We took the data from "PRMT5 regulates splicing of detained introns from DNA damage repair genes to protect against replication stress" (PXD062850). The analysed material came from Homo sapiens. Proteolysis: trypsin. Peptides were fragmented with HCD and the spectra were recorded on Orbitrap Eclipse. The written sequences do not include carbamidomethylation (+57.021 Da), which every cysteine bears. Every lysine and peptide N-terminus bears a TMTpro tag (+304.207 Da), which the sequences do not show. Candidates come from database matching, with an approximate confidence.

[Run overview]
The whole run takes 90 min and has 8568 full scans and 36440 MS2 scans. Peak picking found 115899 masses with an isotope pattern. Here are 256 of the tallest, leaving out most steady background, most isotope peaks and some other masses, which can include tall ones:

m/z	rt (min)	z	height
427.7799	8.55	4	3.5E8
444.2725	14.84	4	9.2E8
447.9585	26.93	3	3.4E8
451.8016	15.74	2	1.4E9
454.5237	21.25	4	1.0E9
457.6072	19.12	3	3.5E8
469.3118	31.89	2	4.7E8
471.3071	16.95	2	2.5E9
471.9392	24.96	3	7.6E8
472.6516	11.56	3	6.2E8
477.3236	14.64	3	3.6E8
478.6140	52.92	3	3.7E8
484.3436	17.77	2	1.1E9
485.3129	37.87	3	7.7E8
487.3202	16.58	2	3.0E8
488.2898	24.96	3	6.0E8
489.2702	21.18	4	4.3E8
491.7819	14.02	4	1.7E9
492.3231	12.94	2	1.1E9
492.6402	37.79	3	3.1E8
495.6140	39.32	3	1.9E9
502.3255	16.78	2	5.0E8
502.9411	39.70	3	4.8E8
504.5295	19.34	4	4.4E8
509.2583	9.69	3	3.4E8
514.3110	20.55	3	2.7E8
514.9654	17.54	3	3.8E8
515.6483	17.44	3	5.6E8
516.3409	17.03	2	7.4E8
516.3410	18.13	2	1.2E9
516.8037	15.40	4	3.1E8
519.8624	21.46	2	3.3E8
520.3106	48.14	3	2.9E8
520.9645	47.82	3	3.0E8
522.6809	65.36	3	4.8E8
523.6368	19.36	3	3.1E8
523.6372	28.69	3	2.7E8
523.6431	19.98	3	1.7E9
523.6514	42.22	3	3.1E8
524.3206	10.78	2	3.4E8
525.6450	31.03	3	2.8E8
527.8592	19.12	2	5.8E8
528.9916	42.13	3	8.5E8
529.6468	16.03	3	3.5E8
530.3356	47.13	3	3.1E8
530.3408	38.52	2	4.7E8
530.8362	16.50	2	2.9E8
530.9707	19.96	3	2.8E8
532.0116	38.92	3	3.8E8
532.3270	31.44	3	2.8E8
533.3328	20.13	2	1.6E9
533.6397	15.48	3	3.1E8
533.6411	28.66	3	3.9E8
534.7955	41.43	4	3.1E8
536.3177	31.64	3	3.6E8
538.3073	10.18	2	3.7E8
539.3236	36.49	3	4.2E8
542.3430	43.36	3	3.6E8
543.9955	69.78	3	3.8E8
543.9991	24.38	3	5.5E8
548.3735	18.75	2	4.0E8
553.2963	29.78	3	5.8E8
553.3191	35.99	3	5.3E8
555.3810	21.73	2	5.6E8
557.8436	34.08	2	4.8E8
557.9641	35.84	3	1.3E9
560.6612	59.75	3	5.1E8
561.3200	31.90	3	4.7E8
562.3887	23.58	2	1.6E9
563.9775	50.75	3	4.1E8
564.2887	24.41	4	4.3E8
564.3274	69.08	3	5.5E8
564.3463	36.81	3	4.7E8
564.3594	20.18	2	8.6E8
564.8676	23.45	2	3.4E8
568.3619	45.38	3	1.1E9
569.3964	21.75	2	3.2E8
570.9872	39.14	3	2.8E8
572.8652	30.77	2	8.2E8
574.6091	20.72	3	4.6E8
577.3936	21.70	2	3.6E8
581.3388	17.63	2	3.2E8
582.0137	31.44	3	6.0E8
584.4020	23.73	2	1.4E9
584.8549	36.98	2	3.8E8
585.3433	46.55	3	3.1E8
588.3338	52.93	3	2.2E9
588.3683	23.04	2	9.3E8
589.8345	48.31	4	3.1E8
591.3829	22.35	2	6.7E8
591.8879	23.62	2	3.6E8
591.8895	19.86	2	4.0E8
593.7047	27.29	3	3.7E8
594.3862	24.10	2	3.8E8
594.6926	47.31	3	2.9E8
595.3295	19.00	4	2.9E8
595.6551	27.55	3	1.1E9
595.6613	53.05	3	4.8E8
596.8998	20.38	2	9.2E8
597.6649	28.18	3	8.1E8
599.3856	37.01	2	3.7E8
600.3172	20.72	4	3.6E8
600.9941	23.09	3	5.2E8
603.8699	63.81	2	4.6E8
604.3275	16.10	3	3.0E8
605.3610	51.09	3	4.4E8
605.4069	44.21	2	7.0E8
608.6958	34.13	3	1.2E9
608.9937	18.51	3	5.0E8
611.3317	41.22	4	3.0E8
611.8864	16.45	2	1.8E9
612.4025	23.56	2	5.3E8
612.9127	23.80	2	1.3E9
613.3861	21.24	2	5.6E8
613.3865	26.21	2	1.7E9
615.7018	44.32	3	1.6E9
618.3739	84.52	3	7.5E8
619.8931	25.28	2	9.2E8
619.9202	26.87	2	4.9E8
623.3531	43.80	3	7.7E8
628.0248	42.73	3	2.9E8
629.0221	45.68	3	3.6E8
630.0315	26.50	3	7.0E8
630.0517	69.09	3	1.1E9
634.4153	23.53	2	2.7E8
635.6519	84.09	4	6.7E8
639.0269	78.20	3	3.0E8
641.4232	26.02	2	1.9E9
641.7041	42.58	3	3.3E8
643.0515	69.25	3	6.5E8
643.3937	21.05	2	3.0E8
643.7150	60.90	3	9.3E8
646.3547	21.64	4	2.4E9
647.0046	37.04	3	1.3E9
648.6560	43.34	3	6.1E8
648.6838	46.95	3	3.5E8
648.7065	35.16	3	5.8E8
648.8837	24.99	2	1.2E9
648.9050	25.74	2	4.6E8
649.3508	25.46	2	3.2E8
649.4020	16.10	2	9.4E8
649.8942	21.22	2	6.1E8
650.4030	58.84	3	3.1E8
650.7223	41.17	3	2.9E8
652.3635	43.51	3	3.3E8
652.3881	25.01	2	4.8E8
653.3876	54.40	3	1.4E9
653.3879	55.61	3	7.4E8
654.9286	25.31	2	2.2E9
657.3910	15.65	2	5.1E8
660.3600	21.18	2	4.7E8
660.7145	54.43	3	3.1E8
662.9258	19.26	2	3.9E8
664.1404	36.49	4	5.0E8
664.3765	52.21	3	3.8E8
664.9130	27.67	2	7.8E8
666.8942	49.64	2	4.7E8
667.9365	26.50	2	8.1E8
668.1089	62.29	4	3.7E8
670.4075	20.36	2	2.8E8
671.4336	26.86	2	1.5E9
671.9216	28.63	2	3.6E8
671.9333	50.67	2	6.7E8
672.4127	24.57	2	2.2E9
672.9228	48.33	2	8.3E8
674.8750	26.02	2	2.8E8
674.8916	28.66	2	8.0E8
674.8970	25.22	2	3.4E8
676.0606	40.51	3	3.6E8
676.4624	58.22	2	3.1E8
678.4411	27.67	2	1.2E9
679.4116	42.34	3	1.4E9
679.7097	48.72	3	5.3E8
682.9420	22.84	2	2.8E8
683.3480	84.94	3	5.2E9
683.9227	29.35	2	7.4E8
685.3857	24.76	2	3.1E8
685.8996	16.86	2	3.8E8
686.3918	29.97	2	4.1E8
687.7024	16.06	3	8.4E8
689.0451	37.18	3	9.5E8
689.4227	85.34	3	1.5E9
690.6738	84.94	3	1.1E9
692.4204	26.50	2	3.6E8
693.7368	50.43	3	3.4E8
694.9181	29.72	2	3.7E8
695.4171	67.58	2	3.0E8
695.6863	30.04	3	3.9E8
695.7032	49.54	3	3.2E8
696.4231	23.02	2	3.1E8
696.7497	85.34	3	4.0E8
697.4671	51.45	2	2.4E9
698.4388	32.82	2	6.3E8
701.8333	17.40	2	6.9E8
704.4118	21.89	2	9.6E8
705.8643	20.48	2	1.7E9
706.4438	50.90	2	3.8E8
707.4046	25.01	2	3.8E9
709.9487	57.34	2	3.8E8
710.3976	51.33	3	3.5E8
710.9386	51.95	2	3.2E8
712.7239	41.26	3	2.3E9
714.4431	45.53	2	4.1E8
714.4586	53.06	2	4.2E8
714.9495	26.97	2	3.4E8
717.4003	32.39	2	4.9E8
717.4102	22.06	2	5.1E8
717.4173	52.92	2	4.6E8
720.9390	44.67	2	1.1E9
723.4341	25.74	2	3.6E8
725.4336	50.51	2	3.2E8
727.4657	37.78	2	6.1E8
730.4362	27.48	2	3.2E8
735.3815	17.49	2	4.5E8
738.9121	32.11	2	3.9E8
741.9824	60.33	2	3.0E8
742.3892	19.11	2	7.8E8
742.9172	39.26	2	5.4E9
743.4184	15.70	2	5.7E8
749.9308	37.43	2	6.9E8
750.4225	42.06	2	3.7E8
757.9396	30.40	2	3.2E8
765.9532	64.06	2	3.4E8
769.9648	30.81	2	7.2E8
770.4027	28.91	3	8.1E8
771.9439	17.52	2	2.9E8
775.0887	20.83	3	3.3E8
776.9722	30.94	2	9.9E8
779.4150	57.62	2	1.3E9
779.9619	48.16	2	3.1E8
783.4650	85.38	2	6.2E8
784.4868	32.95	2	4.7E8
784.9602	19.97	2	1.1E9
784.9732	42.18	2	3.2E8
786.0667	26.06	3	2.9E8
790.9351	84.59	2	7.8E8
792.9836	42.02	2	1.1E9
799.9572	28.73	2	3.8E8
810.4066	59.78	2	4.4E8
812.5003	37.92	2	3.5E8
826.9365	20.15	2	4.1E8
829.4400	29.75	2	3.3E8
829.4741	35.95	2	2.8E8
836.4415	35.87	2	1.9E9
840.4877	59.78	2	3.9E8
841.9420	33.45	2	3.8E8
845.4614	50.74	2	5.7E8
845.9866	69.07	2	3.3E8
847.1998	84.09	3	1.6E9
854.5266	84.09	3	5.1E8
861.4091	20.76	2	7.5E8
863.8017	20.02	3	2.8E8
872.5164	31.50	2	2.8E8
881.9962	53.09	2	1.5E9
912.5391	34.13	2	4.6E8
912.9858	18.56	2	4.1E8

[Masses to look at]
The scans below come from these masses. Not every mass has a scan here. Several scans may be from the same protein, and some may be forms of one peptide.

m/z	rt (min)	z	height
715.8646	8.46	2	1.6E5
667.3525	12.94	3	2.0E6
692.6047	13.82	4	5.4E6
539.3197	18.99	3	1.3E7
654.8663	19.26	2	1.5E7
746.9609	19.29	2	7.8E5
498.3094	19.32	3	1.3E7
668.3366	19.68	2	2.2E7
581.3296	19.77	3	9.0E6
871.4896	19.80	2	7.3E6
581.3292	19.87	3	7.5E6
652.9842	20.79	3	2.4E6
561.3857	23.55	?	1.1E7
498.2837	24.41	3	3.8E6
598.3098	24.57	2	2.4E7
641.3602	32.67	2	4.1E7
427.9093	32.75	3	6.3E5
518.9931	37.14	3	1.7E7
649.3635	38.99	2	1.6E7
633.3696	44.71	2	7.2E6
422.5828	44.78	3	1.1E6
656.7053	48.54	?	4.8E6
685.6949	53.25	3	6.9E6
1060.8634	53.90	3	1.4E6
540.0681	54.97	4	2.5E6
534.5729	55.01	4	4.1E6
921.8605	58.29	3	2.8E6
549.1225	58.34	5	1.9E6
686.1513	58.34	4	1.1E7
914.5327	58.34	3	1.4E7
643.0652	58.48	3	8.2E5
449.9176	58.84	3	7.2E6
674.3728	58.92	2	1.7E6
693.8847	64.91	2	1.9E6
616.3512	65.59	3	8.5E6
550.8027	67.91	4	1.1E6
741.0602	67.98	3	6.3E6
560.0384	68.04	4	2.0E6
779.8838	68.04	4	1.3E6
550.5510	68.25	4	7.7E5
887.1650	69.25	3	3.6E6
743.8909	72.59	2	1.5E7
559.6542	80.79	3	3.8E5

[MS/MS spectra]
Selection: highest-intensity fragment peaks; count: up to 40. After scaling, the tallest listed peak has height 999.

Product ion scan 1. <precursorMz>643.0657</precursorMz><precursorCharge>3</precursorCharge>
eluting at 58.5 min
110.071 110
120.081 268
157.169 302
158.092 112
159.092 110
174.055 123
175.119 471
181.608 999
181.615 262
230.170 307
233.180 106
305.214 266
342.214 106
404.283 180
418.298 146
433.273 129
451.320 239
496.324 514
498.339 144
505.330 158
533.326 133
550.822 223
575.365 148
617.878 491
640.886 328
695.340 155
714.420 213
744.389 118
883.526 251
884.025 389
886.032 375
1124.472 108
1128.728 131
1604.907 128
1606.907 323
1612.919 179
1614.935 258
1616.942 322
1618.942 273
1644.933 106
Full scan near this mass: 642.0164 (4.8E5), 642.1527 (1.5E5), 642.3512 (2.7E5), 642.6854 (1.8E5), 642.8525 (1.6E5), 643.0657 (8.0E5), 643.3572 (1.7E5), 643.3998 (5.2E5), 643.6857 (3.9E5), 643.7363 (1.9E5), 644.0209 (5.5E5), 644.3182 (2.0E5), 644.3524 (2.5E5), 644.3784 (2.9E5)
Shortlist:
1. QGKNLMFLVLR 0.99
Peak assignments: 120.081 -> Imm-F, 158.092 -> y1-NH3, 175.119 -> y1, 305.214 -> intact tag, 433.273 -> b1, 575.365 -> b5^2+, 640.886 -> b6^2+, 714.420 -> b7^2+

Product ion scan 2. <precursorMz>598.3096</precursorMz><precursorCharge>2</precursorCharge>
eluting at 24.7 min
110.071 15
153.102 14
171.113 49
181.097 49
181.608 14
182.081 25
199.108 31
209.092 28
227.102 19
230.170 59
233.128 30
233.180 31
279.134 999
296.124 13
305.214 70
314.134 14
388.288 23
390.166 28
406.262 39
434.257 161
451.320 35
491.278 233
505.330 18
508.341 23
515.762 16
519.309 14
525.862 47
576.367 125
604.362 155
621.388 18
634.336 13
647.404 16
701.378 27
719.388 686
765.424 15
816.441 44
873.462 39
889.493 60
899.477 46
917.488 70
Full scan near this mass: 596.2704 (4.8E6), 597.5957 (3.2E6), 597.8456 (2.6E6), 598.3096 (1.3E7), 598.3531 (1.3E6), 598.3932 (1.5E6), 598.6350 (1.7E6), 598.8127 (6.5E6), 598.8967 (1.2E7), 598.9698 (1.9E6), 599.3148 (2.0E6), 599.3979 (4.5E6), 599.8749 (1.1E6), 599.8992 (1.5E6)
Shortlist:
1. EGIDPTPY 0.99
Peak assignments: 171.113 -> internal GI, 181.097 -> internal PT-H2O, 182.081 -> y1, 199.108 -> internal PT, 279.134 -> y2, 296.124 -> internal DPT-H2O, 305.214 -> intact tag, 314.134 -> internal DPT, 406.262 -> a1, 434.257 -> b1, 491.278 -> b2, 576.367 -> a3, 604.362 -> b3, 701.378 -> b4-H2O, 719.388 -> b4, 816.441 -> b5, 889.493 -> a6, 899.477 -> b6-H2O, 917.488 -> b6

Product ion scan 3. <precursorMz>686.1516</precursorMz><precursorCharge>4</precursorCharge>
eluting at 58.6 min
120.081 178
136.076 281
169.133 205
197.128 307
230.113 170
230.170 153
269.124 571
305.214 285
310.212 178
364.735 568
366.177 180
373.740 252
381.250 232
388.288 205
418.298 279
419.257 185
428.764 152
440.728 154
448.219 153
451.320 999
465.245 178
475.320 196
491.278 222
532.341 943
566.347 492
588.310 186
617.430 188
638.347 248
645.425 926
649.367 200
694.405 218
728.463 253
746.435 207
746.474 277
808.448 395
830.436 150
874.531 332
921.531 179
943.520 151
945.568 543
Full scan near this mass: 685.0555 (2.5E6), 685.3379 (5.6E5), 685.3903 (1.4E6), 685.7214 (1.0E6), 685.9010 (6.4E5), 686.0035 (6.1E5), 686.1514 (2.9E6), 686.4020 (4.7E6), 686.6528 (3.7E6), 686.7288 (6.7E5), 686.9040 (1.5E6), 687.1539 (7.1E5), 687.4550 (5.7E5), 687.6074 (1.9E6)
Shortlist:
1. LGGLTQAPGNPVLAVQINQDK 0.99
Peak assignments: 169.133 -> internal PV-CO, 197.128 -> internal PV, 230.113 -> internal TQ, 269.124 -> internal PGN, 305.214 -> intact tag, 310.212 -> internal PVL, 366.177 -> internal PGNP, 381.250 -> internal PVLA, 418.298 -> b1, 451.320 -> y1, 465.245 -> internal PGNPV, 475.320 -> b2, 532.341 -> b3, 566.347 -> y2, 617.430 -> a4, 645.425 -> b4, 694.405 -> y3, 728.463 -> b5-H2O, 746.474 -> b5, 808.448 -> y4, 874.531 -> b6, 921.531 -> y5, 945.568 -> b7

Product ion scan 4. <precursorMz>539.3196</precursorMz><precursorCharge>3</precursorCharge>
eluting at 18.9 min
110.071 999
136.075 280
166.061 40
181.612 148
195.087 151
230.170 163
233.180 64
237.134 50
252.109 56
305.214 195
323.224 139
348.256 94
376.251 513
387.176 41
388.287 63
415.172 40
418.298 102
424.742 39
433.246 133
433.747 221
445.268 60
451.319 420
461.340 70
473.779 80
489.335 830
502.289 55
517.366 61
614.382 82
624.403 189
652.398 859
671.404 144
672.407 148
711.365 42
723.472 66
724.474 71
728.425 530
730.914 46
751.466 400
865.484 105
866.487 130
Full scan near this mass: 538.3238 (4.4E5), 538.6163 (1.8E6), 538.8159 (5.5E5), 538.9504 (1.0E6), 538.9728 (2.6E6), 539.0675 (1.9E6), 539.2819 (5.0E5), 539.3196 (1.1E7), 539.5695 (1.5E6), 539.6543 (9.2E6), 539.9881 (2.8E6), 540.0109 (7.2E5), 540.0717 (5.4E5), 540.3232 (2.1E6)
Shortlist:
1. ALYVHGGYK 0.99
Peak assignments: 110.071 -> Imm-H, 136.075 -> Imm-Y, 195.087 -> internal HG, 237.134 -> internal VH, 252.109 -> internal HGG, 305.214 -> intact tag, 348.256 -> a1, 376.251 -> b1, 415.172 -> internal HGGY, 433.246 -> y5^2+, 451.319 -> y1, 461.340 -> a2, 489.335 -> b2, 614.382 -> y2, 624.403 -> a3, 652.398 -> b3, 671.404 -> y3, 723.472 -> a4, 728.425 -> y4, 751.466 -> b4, 865.484 -> y5

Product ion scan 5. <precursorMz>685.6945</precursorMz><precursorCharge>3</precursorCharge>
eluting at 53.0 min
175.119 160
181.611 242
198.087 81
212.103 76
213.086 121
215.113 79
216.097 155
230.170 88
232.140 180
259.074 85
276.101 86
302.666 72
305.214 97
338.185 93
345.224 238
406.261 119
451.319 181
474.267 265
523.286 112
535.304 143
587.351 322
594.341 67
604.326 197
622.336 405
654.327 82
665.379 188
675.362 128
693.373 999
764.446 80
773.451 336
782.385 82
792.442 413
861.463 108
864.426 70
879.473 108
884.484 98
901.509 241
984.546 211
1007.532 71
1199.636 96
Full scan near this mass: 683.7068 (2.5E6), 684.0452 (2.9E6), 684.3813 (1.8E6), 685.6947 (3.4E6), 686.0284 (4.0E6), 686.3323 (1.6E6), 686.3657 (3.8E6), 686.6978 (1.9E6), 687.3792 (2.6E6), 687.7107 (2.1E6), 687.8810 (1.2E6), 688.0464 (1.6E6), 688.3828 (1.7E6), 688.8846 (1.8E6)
Shortlist:
1. TESAVSQM[Oxidation]QSVIELGR 0.99
Peak assignments: 175.119 -> y1, 198.087 -> internal SQ-H2O, 215.113 -> y2-NH3, 216.097 -> internal SQ, 232.140 -> y2, 276.101 -> internal QM[Oxidation], 305.214 -> intact tag, 345.224 -> y3, 406.261 -> b1, 474.267 -> y4, 535.304 -> b2, 587.351 -> y5, 594.341 -> a3, 604.326 -> b3-H2O, 622.336 -> b3, 665.379 -> a4, 675.362 -> b4-H2O, 693.373 -> b4, 764.446 -> a5, 773.451 -> y7, 792.442 -> b5, 861.463 -> b6-H2O, 879.473 -> b6, 884.484 -> y8-NH3, 901.509 -> y8, 984.546 -> y9-CH4SO, 1007.532 -> b7, 1199.636 -> y11-CH4SO

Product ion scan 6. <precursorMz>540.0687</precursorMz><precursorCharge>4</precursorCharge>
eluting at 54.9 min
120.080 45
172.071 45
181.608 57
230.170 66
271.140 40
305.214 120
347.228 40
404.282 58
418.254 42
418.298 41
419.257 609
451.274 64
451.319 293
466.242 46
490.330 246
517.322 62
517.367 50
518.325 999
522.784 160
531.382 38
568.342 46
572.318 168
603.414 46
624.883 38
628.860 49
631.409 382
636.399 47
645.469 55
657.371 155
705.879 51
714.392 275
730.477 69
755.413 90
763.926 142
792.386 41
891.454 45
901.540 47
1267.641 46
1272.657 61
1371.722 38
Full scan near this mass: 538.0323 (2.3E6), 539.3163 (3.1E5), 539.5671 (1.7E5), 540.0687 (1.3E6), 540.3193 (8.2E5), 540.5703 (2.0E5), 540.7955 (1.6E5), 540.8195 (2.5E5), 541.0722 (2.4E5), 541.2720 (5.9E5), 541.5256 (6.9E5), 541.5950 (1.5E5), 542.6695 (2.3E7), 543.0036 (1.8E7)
Shortlist:
1. NVIVNGLVLASDGQK, carrying a sodium ion in place of a proton (+21.982 Da) at an undetermined site 0.90
Peak assignments: 172.071 -> internal NG, 271.140 -> internal VNG, 305.214 -> intact tag, 419.257 -> b1, 451.319 -> y1, 466.242 -> y6^2+, 490.330 -> a2, 518.325 -> b2, 522.784 -> y7^2+, 572.318 -> y8^2+, 603.414 -> a3, 628.860 -> y9^2+, 631.409 -> b3, 636.399 -> y3, 657.371 -> y10^2+, 705.879 -> y11-NH3^2+, 714.392 -> y11^2+, 730.477 -> b4, 763.926 -> y12^2+, 901.540 -> b6

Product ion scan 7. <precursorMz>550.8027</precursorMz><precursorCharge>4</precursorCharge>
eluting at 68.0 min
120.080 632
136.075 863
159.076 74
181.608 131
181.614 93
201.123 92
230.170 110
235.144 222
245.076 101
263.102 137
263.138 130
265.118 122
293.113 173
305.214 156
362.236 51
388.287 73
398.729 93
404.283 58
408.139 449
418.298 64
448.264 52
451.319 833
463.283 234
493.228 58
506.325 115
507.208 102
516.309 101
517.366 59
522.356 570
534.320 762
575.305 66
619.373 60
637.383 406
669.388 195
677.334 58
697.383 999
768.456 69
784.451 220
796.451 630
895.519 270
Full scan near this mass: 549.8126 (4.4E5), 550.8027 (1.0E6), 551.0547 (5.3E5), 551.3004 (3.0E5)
Shortlist:
1. GTAYVVYEDIFDAK via the M+1 peak 0.99
Peak assignments: 120.080 -> Imm-F, 136.075 -> Imm-Y, 235.144 -> internal YV-CO, 245.076 -> internal ED, 263.102 -> internal FD, 263.138 -> internal YV, 265.118 -> internal YE-CO, 293.113 -> internal YE, 305.214 -> intact tag, 362.236 -> b1, 408.139 -> internal YED, 451.319 -> y1, 463.283 -> b2, 506.325 -> a3, 507.208 -> internal VYED, 516.309 -> b3-H2O, 522.356 -> y2, 534.320 -> b3, 619.373 -> y3-H2O, 637.383 -> y3, 669.388 -> a4, 697.383 -> b4, 768.456 -> a5, 784.451 -> y4, 796.451 -> b5, 895.519 -> b6

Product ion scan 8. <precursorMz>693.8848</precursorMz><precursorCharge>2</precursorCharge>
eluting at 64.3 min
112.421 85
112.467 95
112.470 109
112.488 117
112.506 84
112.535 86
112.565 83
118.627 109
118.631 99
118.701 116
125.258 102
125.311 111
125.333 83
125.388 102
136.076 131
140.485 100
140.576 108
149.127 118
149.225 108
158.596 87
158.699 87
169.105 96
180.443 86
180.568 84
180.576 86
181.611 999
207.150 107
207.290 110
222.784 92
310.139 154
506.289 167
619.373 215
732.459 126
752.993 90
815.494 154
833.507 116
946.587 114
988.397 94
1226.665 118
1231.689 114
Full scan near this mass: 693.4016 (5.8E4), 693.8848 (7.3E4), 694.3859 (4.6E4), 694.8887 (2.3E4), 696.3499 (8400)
Shortlist:
1. SNILTLMYQ 0.99
Peak assignments: 136.076 -> Imm-Y, 310.139 -> y2, 506.289 -> b2, 619.373 -> b3, 732.459 -> b4, 815.494 -> b5-H2O, 833.507 -> b5, 946.587 -> b6

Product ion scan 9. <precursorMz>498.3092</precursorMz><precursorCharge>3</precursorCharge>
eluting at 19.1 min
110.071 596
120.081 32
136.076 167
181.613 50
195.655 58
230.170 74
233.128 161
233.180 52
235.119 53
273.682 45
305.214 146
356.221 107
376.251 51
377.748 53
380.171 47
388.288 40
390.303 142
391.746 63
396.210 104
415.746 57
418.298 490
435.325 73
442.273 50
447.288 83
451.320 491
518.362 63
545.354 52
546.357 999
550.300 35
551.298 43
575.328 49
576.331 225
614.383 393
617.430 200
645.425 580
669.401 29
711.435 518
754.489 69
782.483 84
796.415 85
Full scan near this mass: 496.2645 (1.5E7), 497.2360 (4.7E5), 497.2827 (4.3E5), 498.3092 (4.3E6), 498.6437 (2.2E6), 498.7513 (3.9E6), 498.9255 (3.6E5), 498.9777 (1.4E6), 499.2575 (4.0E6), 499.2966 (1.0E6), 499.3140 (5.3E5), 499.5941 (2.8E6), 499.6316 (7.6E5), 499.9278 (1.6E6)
Shortlist:
1. IQVHPYK 0.99
Peak assignments: 110.071 -> Imm-H, 136.076 -> Imm-Y, 235.119 -> internal HP, 305.214 -> intact tag, 356.221 -> y3^2+, 390.303 -> a1, 391.746 -> b4^2+, 418.298 -> b1, 451.320 -> y1, 518.362 -> a2, 546.357 -> b2, 614.383 -> y2, 617.430 -> a3, 645.425 -> b3, 711.435 -> y3, 754.489 -> a4, 782.483 -> b4

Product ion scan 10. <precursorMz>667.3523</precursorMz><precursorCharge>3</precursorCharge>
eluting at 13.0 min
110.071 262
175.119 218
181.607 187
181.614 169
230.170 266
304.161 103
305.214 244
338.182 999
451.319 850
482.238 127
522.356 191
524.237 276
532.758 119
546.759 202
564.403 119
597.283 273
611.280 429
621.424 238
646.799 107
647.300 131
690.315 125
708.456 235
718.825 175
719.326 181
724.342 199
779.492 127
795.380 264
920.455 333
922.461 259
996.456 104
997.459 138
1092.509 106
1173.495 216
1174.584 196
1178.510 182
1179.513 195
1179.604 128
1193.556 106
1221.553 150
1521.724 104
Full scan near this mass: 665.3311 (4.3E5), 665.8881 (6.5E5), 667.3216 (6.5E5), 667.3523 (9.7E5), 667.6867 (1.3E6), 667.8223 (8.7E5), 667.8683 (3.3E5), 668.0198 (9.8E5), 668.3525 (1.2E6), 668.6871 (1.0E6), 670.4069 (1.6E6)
Shortlist:
1. RDEEEEEASGLK 0.99
Peak assignments: 305.214 -> intact tag, 451.319 -> y1, 482.238 -> b5^2+, 546.759 -> b6^2+, 564.403 -> y2, 611.280 -> b7^2+, 621.424 -> y3, 646.799 -> b8^2+, 647.300 -> b8^2+ iso1, 690.315 -> b9^2+, 708.456 -> y4, 718.825 -> b10^2+, 719.326 -> b10^2+ iso1, 779.492 -> y5, 1092.509 -> b6, 1193.556 -> a7, 1221.553 -> b7, 1521.724 -> y11-H2O

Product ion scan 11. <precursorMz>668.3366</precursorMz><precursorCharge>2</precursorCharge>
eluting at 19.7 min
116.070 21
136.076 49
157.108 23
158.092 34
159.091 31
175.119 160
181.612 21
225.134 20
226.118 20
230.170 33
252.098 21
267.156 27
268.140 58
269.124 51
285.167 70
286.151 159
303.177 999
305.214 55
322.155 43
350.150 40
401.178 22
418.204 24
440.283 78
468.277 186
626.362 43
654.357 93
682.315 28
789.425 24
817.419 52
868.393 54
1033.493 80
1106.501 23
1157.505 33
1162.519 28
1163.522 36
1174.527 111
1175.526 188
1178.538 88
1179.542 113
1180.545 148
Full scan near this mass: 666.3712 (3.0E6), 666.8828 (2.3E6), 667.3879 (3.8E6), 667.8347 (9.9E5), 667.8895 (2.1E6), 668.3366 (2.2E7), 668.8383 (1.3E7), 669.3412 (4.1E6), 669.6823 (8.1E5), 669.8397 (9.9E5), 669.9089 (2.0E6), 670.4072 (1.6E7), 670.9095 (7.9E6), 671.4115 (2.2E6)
Shortlist:
1. YWYTDQR 0.99
Peak assignments: 136.076 -> Imm-Y, 157.108 -> y1-H2O, 158.092 -> y1-NH3, 159.091 -> Imm-W, 175.119 -> y1, 285.167 -> y2-H2O, 286.151 -> y2-NH3, 303.177 -> y2, 305.214 -> intact tag, 322.155 -> internal WY-CO, 350.150 -> internal WY, 401.178 -> y3-NH3, 418.204 -> y3, 440.283 -> a1, 468.277 -> b1, 626.362 -> a2, 654.357 -> b2, 682.315 -> y5, 789.425 -> a3, 817.419 -> b3, 868.393 -> y6, 1033.493 -> b5

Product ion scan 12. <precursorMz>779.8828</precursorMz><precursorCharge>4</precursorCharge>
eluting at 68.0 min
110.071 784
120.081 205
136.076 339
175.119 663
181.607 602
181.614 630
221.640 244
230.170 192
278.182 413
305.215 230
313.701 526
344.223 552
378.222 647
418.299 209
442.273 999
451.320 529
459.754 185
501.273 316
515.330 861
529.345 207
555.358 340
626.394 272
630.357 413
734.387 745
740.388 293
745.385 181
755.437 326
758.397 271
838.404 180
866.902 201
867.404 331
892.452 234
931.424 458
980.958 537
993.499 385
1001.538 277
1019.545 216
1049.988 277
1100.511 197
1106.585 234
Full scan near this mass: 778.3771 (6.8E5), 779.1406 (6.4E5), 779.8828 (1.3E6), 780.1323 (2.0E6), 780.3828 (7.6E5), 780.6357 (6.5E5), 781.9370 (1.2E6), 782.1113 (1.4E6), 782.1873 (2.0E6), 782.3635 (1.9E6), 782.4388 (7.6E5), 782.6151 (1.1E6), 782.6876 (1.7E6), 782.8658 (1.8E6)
Shortlist:
1. HLAEYTHVEAECPFLTFDDLLNR plus a sodium ion in place of a proton (+21.982 Da), site not determined 0.90
Peak assignments: 110.071 -> Imm-H, 120.081 -> Imm-F, 136.076 -> Imm-Y, 175.119 -> y1, 221.640 -> b1^2+, 278.182 -> b2^2+, 305.215 -> intact tag, 313.701 -> b3^2+, 378.222 -> b4^2+, 442.273 -> b1, 459.754 -> b5^2+, 501.273 -> b6-H2O^2+, 515.330 -> y4, 555.358 -> b2, 626.394 -> b3, 630.357 -> y5, 745.385 -> y6, 755.437 -> b4, 866.902 -> y14^2+, 867.404 -> y14^2+ iso1, 892.452 -> y7, 931.424 -> y15^2+, 980.958 -> y16^2+, 993.499 -> y8, 1001.538 -> b6-H2O, 1019.545 -> b6, 1106.585 -> y9

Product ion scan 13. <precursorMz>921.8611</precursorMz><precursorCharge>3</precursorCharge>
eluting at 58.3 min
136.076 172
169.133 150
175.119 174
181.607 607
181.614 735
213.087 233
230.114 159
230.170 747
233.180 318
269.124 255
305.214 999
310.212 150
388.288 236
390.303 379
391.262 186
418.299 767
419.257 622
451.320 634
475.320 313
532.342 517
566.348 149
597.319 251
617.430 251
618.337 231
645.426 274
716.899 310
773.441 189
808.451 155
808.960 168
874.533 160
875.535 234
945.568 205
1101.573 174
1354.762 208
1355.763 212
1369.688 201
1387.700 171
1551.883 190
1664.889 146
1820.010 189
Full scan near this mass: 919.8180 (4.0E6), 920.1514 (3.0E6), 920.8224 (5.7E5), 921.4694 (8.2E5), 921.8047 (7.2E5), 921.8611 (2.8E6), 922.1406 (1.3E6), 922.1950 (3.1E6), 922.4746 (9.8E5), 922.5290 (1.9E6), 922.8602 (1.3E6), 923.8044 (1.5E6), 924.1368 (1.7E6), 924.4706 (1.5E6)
Shortlist: unidentified

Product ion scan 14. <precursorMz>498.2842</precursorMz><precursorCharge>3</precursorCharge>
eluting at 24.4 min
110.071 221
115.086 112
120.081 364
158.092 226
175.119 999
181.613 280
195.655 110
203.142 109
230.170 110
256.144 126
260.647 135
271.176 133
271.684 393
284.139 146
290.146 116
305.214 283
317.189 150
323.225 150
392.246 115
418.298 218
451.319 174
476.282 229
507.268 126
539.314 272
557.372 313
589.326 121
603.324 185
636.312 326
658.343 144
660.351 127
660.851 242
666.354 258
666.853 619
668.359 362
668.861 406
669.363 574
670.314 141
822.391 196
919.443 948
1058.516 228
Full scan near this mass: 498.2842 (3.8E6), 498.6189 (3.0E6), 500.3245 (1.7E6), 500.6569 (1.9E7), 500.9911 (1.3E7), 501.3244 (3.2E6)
Shortlist:
1. IRPWCTSLR 0.99
Peak assignments: 158.092 -> y1-NH3, 175.119 -> y1, 271.176 -> y2-NH3, 305.214 -> intact tag, 418.298 -> b1, 476.282 -> y4, 557.372 -> b2-NH3, 603.324 -> b7^2+, 636.312 -> y5, 822.391 -> y6, 919.443 -> y7, 1058.516 -> y8-NH3

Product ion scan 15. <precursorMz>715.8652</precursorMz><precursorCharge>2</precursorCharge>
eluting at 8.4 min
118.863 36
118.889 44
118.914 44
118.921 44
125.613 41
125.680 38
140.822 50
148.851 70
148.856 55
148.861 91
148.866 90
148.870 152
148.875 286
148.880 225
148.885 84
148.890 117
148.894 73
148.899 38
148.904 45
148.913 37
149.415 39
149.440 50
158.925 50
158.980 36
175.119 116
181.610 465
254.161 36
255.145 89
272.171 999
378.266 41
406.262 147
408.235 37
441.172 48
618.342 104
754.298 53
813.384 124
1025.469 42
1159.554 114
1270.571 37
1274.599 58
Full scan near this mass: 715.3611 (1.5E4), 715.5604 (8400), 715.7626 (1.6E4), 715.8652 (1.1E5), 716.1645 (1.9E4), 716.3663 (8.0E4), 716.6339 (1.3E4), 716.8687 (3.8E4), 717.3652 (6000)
Shortlist:
1. TPDTPNNDPR 0.90
Peak assignments: 175.119 -> y1, 254.161 -> y2-H2O, 255.145 -> y2-NH3, 272.171 -> y2, 378.266 -> a1, 406.262 -> b1, 441.172 -> internal PNND, 618.342 -> b3, 813.384 -> y7, 1025.469 -> y9, 1159.554 -> b8

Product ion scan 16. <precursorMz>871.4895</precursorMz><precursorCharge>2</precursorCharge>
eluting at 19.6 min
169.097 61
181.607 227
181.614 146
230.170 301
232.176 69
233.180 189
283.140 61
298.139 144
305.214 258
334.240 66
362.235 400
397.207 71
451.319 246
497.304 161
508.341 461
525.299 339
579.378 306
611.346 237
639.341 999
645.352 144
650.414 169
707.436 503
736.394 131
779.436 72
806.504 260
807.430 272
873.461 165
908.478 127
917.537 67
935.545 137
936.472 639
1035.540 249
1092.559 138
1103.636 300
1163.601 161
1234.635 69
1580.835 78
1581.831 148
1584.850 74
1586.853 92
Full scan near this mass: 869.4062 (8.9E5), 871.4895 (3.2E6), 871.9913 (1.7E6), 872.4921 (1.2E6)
Shortlist:
1. GYNPAEVGAAGK 0.99
Peak assignments: 169.097 -> internal PA, 283.140 -> internal NPA, 298.139 -> internal PAE, 305.214 -> intact tag, 334.240 -> a1, 362.235 -> b1, 397.207 -> internal PAEV, 451.319 -> y1, 497.304 -> a2, 508.341 -> y2, 525.299 -> b2, 579.378 -> y3, 611.346 -> a3, 639.341 -> b3, 650.414 -> y4, 707.436 -> y5, 736.394 -> b4, 779.436 -> a5, 806.504 -> y6, 807.430 -> b5, 908.478 -> a6, 917.537 -> y7-H2O, 935.545 -> y7, 936.472 -> b6, 1035.540 -> b7, 1092.559 -> b8, 1103.636 -> y9, 1163.601 -> b9, 1234.635 -> b10

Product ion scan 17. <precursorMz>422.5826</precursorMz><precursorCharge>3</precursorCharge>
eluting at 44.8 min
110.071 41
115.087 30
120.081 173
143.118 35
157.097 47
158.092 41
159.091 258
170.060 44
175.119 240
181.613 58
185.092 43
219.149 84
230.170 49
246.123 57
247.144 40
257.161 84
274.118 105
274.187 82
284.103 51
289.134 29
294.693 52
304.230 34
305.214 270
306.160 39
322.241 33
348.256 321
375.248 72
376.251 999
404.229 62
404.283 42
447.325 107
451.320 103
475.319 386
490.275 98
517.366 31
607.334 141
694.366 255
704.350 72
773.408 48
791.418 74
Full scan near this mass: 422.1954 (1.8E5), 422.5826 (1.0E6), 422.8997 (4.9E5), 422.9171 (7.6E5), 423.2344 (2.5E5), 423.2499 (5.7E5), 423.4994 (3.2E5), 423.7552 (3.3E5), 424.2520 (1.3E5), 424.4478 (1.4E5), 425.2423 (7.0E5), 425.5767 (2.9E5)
Shortlist:
1. AVPSWFVR 0.99
Peak assignments: 120.081 -> Imm-F, 157.097 -> internal PS-CO, 158.092 -> y1-NH3, 159.091 -> Imm-W, 175.119 -> y1, 185.092 -> internal PS, 219.149 -> internal FV-CO, 246.123 -> internal SW-CO, 247.144 -> internal FV, 257.161 -> y2-NH3, 274.118 -> internal SW, 274.187 -> y2, 305.214 -> intact tag, 348.256 -> a1, 376.251 -> b1, 404.229 -> y3-NH3, 447.325 -> a2, 475.319 -> b2, 607.334 -> y4, 694.366 -> y5, 773.408 -> y6-H2O, 791.418 -> y6

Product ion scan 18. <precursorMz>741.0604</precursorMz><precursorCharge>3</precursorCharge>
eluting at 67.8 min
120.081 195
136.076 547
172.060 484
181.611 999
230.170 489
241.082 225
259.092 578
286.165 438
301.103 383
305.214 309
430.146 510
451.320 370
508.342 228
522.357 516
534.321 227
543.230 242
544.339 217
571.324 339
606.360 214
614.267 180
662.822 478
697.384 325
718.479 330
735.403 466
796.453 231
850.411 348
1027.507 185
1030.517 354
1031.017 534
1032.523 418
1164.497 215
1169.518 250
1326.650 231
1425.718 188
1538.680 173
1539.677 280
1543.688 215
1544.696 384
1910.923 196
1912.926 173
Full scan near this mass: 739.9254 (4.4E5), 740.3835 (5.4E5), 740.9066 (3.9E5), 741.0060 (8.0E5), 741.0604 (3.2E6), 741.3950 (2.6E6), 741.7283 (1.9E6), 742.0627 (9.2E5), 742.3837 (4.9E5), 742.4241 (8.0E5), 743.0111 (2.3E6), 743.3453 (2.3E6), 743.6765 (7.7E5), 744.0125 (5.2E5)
Shortlist:
1. GTAYVVYEDIFDAK and a sodium ion in place of a proton (+21.982 Da), position not fixed by the fragments 0.40
Peak assignments: 120.081 -> Imm-F, 136.076 -> Imm-Y, 305.214 -> intact tag, 451.320 -> y1, 522.357 -> y2, 534.321 -> b3, 697.384 -> b4, 796.453 -> b5, 1326.650 -> y8, 1425.718 -> y9

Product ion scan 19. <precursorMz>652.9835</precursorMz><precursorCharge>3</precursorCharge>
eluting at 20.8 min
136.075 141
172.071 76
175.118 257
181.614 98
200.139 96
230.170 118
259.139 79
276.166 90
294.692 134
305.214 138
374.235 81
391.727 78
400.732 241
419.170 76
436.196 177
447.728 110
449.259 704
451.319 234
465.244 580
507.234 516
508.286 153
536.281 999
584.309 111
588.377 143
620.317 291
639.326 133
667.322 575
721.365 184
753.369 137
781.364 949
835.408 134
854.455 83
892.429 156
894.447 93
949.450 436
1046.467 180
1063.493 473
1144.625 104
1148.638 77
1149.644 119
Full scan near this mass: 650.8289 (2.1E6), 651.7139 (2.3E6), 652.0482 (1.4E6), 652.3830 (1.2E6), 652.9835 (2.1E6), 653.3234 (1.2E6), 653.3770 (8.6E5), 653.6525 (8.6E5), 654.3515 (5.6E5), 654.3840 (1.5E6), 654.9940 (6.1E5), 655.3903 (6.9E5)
Shortlist:
1. CAMNINGGNTLACTR 0.99
Peak assignments: 172.071 -> internal NG, 175.118 -> y1, 259.139 -> y2-NH3, 276.166 -> y2, 305.214 -> intact tag, 419.170 -> y3-NH3, 436.196 -> y3, 465.244 -> b1, 507.234 -> y4, 508.286 -> a2, 536.281 -> b2, 620.317 -> y5, 639.326 -> a3, 667.322 -> b3, 721.365 -> y6, 753.369 -> a4, 781.364 -> b4, 835.408 -> y7, 892.429 -> y8, 894.447 -> b5, 949.450 -> y9, 1046.467 -> y10-NH3, 1063.493 -> y10

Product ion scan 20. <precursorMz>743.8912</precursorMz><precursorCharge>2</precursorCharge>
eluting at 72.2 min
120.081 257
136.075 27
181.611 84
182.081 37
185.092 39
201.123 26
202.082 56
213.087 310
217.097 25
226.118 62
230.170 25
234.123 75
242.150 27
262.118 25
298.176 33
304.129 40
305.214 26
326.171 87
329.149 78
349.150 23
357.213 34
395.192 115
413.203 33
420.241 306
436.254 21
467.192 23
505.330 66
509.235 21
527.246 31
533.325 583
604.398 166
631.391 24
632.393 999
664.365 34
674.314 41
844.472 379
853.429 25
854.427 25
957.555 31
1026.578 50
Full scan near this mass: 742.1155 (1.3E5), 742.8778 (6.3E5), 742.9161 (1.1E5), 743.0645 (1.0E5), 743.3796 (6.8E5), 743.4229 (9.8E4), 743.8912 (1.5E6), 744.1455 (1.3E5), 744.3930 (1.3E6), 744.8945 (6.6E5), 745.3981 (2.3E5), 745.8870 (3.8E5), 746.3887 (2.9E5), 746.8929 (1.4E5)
Shortlist:
1. DLVPDLSNFY 0.99
Peak assignments: 120.081 -> Imm-F, 136.075 -> Imm-Y, 182.081 -> y1, 185.092 -> internal PD-CO, 201.123 -> internal LS, 202.082 -> internal SN, 213.087 -> internal PD, 234.123 -> internal NF-CO, 262.118 -> internal NF, 305.214 -> intact tag, 326.171 -> internal PDL, 329.149 -> y2, 349.150 -> internal SNF, 413.203 -> internal PDLS, 420.241 -> b1, 505.330 -> a2, 527.246 -> internal PDLSN, 533.325 -> b2, 604.398 -> a3, 632.393 -> b3, 674.314 -> internal PDLSNF, 844.472 -> b5, 957.555 -> b6, 1026.578 -> b7-H2O

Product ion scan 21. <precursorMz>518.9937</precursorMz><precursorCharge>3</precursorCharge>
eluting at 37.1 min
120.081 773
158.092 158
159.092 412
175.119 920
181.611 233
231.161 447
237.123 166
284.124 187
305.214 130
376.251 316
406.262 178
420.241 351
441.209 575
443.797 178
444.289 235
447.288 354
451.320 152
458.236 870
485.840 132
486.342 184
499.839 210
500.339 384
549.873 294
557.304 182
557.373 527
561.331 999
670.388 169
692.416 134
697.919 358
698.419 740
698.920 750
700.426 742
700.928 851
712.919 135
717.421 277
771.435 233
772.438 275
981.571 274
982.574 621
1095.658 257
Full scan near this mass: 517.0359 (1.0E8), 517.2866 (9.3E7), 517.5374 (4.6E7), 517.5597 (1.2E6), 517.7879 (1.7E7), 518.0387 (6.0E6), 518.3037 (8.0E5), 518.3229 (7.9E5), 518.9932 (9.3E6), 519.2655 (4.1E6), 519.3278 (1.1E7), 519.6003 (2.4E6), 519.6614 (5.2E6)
Shortlist:
1. RLPLTLVPGER 0.99
Peak assignments: 158.092 -> y1-NH3, 175.119 -> y1, 231.161 -> b1^2+, 284.124 -> internal PGE, 305.214 -> intact tag, 441.209 -> y4-NH3, 458.236 -> y4, 499.839 -> b6^2+, 557.304 -> y5, 557.373 -> b2-NH3, 670.388 -> y6, 771.435 -> y7, 981.571 -> y9

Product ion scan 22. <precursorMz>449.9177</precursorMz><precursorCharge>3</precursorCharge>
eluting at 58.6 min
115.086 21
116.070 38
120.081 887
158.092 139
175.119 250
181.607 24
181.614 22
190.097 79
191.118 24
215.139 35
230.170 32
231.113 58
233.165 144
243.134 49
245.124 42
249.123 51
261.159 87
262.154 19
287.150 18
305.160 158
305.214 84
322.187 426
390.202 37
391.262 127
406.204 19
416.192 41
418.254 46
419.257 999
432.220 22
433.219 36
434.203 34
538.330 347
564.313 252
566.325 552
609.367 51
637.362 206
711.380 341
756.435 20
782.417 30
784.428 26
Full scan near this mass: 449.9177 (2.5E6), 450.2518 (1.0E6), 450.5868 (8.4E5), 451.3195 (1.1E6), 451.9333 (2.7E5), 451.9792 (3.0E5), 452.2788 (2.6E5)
Shortlist:
1. NFAFLEFR 0.99
Peak assignments: 120.081 -> Imm-F, 158.092 -> y1-NH3, 175.119 -> y1, 215.139 -> internal LE-CO, 233.165 -> internal FL-CO, 243.134 -> internal LE, 261.159 -> internal FL, 305.160 -> y2-NH3, 305.214 -> intact tag, 322.187 -> y2, 390.202 -> internal FLE, 391.262 -> a1, 419.257 -> b1, 433.219 -> y3-H2O, 434.203 -> y3-NH3, 538.330 -> a2, 564.313 -> y4, 566.325 -> b2, 609.367 -> a3, 637.362 -> b3, 711.380 -> y5, 756.435 -> a4, 782.417 -> y6, 784.428 -> b4

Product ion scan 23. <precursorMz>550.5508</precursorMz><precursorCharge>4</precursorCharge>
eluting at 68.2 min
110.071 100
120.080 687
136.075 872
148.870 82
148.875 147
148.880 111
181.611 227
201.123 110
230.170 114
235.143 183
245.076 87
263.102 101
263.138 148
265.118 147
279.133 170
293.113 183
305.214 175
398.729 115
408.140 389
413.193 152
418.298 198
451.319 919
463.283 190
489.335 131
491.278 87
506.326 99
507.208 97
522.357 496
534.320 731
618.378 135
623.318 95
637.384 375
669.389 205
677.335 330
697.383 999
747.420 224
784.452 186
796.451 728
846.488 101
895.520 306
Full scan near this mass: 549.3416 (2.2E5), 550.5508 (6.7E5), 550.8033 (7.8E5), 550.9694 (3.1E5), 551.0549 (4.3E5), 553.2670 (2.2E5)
Shortlist:
1. GTAYVVYEDIFDAK 0.99
Peak assignments: 120.080 -> Imm-F, 136.075 -> Imm-Y, 235.143 -> internal YV-CO, 245.076 -> internal ED, 263.102 -> internal FD, 263.138 -> internal YV, 265.118 -> internal YE-CO, 293.113 -> internal YE, 305.214 -> intact tag, 408.140 -> internal YED, 451.319 -> y1, 463.283 -> b2, 506.326 -> a3, 507.208 -> internal VYED, 522.357 -> y2, 534.320 -> b3, 637.384 -> y3, 669.389 -> a4, 697.383 -> b4, 784.452 -> y4, 796.451 -> b5, 895.520 -> b6

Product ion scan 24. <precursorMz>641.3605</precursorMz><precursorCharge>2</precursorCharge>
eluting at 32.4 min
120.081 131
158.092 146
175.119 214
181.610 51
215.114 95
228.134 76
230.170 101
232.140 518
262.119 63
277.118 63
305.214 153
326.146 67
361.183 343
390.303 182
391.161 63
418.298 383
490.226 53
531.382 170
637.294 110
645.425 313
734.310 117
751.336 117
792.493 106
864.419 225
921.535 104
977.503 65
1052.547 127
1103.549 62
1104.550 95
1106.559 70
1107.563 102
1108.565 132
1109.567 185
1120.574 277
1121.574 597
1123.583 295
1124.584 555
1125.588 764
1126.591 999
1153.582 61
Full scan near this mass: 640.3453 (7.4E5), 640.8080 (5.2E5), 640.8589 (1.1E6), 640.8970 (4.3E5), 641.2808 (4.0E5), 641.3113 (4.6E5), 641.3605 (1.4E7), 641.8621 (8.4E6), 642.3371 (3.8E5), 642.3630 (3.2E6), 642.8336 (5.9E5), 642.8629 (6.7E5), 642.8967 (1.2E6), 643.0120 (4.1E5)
Shortlist:
1. IINFEEGR 0.99
Peak assignments: 120.081 -> Imm-F, 158.092 -> y1-NH3, 175.119 -> y1, 215.114 -> y2-NH3, 232.140 -> y2, 305.214 -> intact tag, 361.183 -> y3, 390.303 -> a1, 391.161 -> internal NFE, 418.298 -> b1, 490.226 -> y4, 531.382 -> b2, 637.294 -> y5, 645.425 -> b3, 734.310 -> y6-NH3, 751.336 -> y6, 792.493 -> b4, 864.419 -> y7, 921.535 -> b5

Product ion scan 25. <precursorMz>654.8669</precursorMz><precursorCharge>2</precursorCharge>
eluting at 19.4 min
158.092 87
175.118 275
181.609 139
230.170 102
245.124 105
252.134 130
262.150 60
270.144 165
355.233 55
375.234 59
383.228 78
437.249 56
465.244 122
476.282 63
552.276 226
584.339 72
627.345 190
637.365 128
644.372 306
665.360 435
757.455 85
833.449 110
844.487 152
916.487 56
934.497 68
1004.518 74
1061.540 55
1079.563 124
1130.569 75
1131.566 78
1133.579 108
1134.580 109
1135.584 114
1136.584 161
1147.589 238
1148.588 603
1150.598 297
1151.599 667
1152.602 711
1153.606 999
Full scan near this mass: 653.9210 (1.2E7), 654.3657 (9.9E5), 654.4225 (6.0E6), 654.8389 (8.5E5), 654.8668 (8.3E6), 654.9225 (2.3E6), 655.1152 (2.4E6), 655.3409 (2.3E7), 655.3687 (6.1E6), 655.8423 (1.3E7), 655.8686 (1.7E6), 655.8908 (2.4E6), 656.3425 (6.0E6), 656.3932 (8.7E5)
Shortlist:
1. CSLPATLSR 0.99
Peak assignments: 158.092 -> y1-NH3, 175.118 -> y1, 245.124 -> y2-NH3, 252.134 -> internal PAT-H2O, 262.150 -> y2, 270.144 -> internal PAT, 375.234 -> y3, 383.228 -> internal LPAT, 437.249 -> a1, 465.244 -> b1, 476.282 -> y4, 552.276 -> b2, 627.345 -> y6-NH3, 637.365 -> a3, 644.372 -> y6, 665.360 -> b3, 757.455 -> y7, 833.449 -> b5, 844.487 -> y8, 916.487 -> b6-H2O, 934.497 -> b6

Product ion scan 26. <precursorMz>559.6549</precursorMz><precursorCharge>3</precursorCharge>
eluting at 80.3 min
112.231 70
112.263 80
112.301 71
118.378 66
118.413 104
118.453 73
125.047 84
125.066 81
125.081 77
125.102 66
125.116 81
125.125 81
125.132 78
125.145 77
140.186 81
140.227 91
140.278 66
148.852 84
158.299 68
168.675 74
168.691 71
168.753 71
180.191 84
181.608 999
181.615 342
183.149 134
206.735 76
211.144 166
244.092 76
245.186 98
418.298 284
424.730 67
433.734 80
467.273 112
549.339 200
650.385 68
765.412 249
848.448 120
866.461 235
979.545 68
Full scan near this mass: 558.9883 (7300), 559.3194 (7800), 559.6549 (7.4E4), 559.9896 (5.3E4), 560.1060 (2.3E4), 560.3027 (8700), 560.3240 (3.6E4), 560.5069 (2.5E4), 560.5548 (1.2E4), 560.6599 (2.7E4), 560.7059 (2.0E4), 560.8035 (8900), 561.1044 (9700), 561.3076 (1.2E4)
Shortlist:
1. LMTDTINEPILL 0.99
Peak assignments: 245.186 -> y2, 418.298 -> b1, 549.339 -> b2, 650.385 -> b3, 765.412 -> b4, 848.448 -> b5-H2O, 866.461 -> b5, 979.545 -> b6

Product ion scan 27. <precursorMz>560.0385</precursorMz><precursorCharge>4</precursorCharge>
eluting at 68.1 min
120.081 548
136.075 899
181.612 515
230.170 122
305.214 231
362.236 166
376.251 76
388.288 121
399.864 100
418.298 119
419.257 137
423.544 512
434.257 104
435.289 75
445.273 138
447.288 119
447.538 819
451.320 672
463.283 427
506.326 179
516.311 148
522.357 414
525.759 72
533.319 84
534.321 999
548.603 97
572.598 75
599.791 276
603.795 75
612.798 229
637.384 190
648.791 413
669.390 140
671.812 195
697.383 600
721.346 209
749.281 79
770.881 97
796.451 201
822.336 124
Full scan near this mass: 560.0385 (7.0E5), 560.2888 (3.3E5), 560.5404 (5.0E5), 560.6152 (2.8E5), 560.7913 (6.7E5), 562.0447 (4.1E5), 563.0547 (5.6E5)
Against scan 23, the neutral mass is about 37.95 Da heavier. Shared peaks include scan 23's b2, b3, b4, b5, y1 and y2.
Shortlist:
1. GTAYVVYEDIFDAK, carrying a calcium ion in place of two protons (+37.947 Da) at an undetermined site 0.90
Peak assignments: 120.081 -> Imm-F, 136.075 -> Imm-Y, 305.214 -> intact tag, 362.236 -> b1, 435.289 -> a2, 445.273 -> b2-H2O, 451.320 -> y1, 463.283 -> b2, 506.326 -> a3, 516.311 -> b3-H2O, 522.357 -> y2, 525.759 -> y6^2+, 534.321 -> b3, 669.390 -> a4, 671.812 -> y8^2+, 697.383 -> b4, 721.346 -> y9^2+, 770.881 -> y10^2+, 796.451 -> b5

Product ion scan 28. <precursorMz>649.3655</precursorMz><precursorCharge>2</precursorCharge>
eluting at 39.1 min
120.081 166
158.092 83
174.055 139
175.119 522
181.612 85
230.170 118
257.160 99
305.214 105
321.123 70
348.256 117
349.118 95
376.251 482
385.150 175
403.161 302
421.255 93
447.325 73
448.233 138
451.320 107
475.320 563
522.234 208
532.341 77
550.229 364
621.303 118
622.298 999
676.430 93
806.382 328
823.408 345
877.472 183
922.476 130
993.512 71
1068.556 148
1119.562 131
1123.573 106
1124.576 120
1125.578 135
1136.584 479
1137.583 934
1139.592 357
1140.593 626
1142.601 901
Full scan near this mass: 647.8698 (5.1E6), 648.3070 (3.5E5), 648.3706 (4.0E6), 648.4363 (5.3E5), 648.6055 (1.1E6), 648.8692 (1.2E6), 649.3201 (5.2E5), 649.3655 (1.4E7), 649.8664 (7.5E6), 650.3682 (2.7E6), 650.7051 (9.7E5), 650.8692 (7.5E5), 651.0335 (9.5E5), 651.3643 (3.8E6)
Relative to scan 17, this peptide measures about 31.99 Da heavier. Shared peaks include that scan's b1, b2 and y1. Moved by the same mass: scan 17's y6 to 823.408.
Shortlist:
1. AVPSW[Dioxidation]FVR 0.90
Peak assignments: 120.081 -> Imm-F, 158.092 -> y1-NH3, 175.119 -> y1, 257.160 -> y2-NH3, 305.214 -> intact tag, 348.256 -> a1, 376.251 -> b1, 385.150 -> internal PSW[Dioxidation]-H2O, 403.161 -> internal PSW[Dioxidation], 421.255 -> y3, 447.325 -> a2, 475.320 -> b2, 550.229 -> internal PSW[Dioxidation]F, 622.298 -> y4-NH3, 806.382 -> y6-NH3, 823.408 -> y6, 877.472 -> b5, 922.476 -> y7

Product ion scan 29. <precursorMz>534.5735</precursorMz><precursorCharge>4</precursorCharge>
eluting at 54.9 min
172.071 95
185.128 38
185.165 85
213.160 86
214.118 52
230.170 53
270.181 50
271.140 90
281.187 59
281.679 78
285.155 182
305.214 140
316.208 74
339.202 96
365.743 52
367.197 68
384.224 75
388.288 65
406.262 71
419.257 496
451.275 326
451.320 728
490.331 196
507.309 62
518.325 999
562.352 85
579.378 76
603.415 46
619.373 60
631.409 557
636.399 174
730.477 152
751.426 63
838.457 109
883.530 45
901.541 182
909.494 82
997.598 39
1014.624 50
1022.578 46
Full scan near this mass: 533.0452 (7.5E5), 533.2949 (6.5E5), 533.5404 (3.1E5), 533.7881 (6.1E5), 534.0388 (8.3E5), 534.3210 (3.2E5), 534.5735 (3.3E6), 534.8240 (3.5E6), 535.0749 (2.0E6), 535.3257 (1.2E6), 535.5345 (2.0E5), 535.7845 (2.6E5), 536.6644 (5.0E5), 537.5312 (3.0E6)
Compared with scan 6, this peptide measures about 21.98 Da lighter. Recurring here: that scan's b1, b2, b3, b4, b6, y1 and y3.
Shortlist:
1. NVIVNGLVLASDGQK 0.99
Peak assignments: 172.071 -> internal NG, 185.128 -> internal LA, 185.165 -> internal VI-CO, 213.160 -> internal VI, 214.118 -> internal VN, 270.181 -> internal GLV, 271.140 -> internal VNG, 281.679 -> y2-NH3^2+, 285.155 -> internal NGL, 305.214 -> intact tag, 384.224 -> internal IVNG, 419.257 -> b1, 451.320 -> y1, 490.331 -> a2, 518.325 -> b2, 562.352 -> y2-NH3, 579.378 -> y2, 603.415 -> a3, 619.373 -> y3-NH3, 631.409 -> b3, 636.399 -> y3, 730.477 -> b4, 751.426 -> y4, 838.457 -> y5, 883.530 -> b6-H2O, 901.541 -> b6, 909.494 -> y6, 997.598 -> b7-NH3, 1014.624 -> b7, 1022.578 -> y7

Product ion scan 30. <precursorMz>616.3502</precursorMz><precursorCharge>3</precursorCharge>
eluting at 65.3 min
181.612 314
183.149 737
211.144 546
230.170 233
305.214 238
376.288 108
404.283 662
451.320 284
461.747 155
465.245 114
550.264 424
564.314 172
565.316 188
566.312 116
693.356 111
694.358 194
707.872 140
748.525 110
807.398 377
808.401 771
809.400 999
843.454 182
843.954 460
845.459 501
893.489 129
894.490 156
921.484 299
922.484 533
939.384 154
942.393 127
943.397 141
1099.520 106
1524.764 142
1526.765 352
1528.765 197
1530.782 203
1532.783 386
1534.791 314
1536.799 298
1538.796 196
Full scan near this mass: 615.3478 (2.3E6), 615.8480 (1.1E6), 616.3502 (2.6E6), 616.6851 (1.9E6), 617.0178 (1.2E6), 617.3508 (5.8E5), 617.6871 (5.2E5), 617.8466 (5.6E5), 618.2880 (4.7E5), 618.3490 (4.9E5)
Shortlist: no reliable match

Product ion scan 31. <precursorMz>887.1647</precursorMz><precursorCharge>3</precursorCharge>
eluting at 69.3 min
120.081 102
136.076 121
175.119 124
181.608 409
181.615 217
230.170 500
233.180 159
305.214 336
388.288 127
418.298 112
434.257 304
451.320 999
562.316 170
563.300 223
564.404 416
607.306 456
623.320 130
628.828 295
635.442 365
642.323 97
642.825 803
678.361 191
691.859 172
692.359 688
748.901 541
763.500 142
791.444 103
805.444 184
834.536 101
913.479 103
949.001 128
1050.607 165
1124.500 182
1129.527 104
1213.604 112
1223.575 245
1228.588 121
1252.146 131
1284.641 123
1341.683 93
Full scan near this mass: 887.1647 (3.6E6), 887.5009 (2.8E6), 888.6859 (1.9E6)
Shortlist: unknown

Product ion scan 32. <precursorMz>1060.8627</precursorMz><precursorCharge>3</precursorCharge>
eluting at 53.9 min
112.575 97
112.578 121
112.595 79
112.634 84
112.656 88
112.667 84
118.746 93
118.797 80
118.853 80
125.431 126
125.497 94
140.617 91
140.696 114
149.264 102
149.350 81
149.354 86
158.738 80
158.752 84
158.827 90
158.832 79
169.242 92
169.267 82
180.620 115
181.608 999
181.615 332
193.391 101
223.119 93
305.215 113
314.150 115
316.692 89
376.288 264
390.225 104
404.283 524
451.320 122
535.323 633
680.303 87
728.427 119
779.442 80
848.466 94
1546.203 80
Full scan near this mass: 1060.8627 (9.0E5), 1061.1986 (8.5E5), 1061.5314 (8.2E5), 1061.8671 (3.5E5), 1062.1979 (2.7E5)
Shortlist:
1. VMPFSTACNTPLSNFESHQNYK 0.60
Peak assignments: 305.215 -> intact tag, 376.288 -> a1, 404.283 -> b1, 451.320 -> y1, 535.323 -> b2, 728.427 -> y3, 779.442 -> b4, 848.466 -> b5-H2O

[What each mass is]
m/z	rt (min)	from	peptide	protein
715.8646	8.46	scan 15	TPDTPNNDPR	PKN2
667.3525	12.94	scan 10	RDEEEEEASGLK	NAA16
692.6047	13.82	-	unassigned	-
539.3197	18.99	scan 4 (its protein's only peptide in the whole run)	ALYVHGGYK	ATRN (rests on one peptide)
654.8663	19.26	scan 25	CSLPATLSR	TIGAR
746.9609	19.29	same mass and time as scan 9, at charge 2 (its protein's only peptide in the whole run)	IQVHPYK	XPNPEP1 (rests on one peptide)
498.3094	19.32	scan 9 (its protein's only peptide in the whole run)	IQVHPYK	XPNPEP1 (rests on one peptide)
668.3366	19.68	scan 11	YWYTDQR	NARS1
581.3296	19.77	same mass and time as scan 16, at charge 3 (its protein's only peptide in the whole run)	GYNPAEVGAAGK	EIF2B5 (rests on one peptide)
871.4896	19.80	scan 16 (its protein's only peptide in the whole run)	GYNPAEVGAAGK	EIF2B5 (rests on one peptide)
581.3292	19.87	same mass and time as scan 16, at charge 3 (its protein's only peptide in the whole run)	GYNPAEVGAAGK	EIF2B5 (rests on one peptide)
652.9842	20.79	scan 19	CAMNINGGNTLACTR	SDHB
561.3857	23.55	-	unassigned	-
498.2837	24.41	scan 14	IRPWCTSLR	TNPO1 (or a close relative)
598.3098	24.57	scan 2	EGIDPTPY	NARS1
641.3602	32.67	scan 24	IINFEEGR	TIGAR
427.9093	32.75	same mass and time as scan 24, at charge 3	IINFEEGR	TIGAR
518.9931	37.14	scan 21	RLPLTLVPGER	NAA16
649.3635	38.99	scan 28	AVPSW[Dioxidation]FVR	IARS1
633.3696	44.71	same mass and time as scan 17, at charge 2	AVPSWFVR	IARS1
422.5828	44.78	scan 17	AVPSWFVR	IARS1
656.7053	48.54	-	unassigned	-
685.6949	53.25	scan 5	TESAVSQM[Oxidation]QSVIELGR	IARS1
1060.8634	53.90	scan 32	VMPFSTACNTPLSNFESHQNYK (uncertain)	IARS1, if the peptide is right
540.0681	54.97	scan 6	NVIVNGLVLASDGQK, carrying a sodium ion in place of a proton (+21.982 Da) at an undetermined site	IARS1
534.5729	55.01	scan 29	NVIVNGLVLASDGQK	IARS1
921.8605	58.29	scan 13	unassigned	-
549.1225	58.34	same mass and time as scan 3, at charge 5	LGGLTQAPGNPVLAVQINQDK	U2AF2
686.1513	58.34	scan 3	LGGLTQAPGNPVLAVQINQDK	U2AF2
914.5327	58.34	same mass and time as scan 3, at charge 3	LGGLTQAPGNPVLAVQINQDK	U2AF2
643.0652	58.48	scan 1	QGKNLMFLVLR	NARS1
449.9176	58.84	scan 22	NFAFLEFR	U2AF2
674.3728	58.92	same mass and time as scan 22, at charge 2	NFAFLEFR	U2AF2
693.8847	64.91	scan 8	SNILTLMYQ	TNPO1
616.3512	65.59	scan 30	unassigned	-
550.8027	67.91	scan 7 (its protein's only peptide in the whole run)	GTAYVVYEDIFDAK via the M+1 peak	SF3B6 (rests on one peptide)
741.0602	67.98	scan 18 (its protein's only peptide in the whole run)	GTAYVVYEDIFDAK plus a sodium ion in place of a proton (+21.982 Da), site not determined (only a guess)	SF3B6, if the peptide is right (rests on one peptide)
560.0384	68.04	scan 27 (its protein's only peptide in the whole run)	GTAYVVYEDIFDAK with a calcium ion in place of two protons (+37.947 Da) (unlocalised)	SF3B6 (rests on one peptide)
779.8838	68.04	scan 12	HLAEYTHVEAECPFLTFDDLLNR and a sodium ion in place of a proton (+21.982 Da), position not fixed by the fragments	NARS1
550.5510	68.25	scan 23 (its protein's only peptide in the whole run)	GTAYVVYEDIFDAK	SF3B6 (rests on one peptide)
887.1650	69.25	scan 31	unassigned	-
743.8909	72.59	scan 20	DLVPDLSNFY	SDHB
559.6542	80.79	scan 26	LMTDTINEPILL	NARS1

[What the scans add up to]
- Scans 1, 2, 11, 12 and 26: 5 peptides of Asparagine--tRNA ligase, cytoplasmic (NARS1, O43776). These scans cover residues 140-150, 331-353, 426-437 and 492-506 of its 548 residues.
- Scans 3 and 22: 2 peptides of Splicing factor U2AF 65 kDa subunit (U2AF2, P26368). These scans cover residues 175-203 of its 475 residues.
- Scans 5, 6, 17, 28 and 29: 3 peptides of Isoleucine--tRNA ligase, cytoplasmic (IARS1, P41252). These scans cover residues 411-418, 586-600 and 818-833 of its 1262 residues. Scan 32 may belong here too.
- Scans 8 and 14: 2 peptides of Transportin-1 (TNPO1, Q92973). These scans cover residues 674-682 and 802-810 of its 898 residues. 1 of the peptides could also come from a close relative.
- Scans 10 and 21: 2 peptides of N-alpha-acetyltransferase 16, NatA auxiliary subunit (NAA16, Q6N069). These scans cover residues 295-305 and 628-639 of its 864 residues.
- Scans 19 and 20: 2 peptides of Succinate dehydrogenase [ubiquinone] iron-sulfur subunit, mitochondrial (SDHB, P21912). These scans cover residues 101-115 and 138-147 of its 280 residues.
- Scans 24 and 25: 2 peptides of Fructose-2,6-bisphosphatase TIGAR (TIGAR, Q9NQ88). These scans cover residues 215-223 and 239-246 of its 270 residues.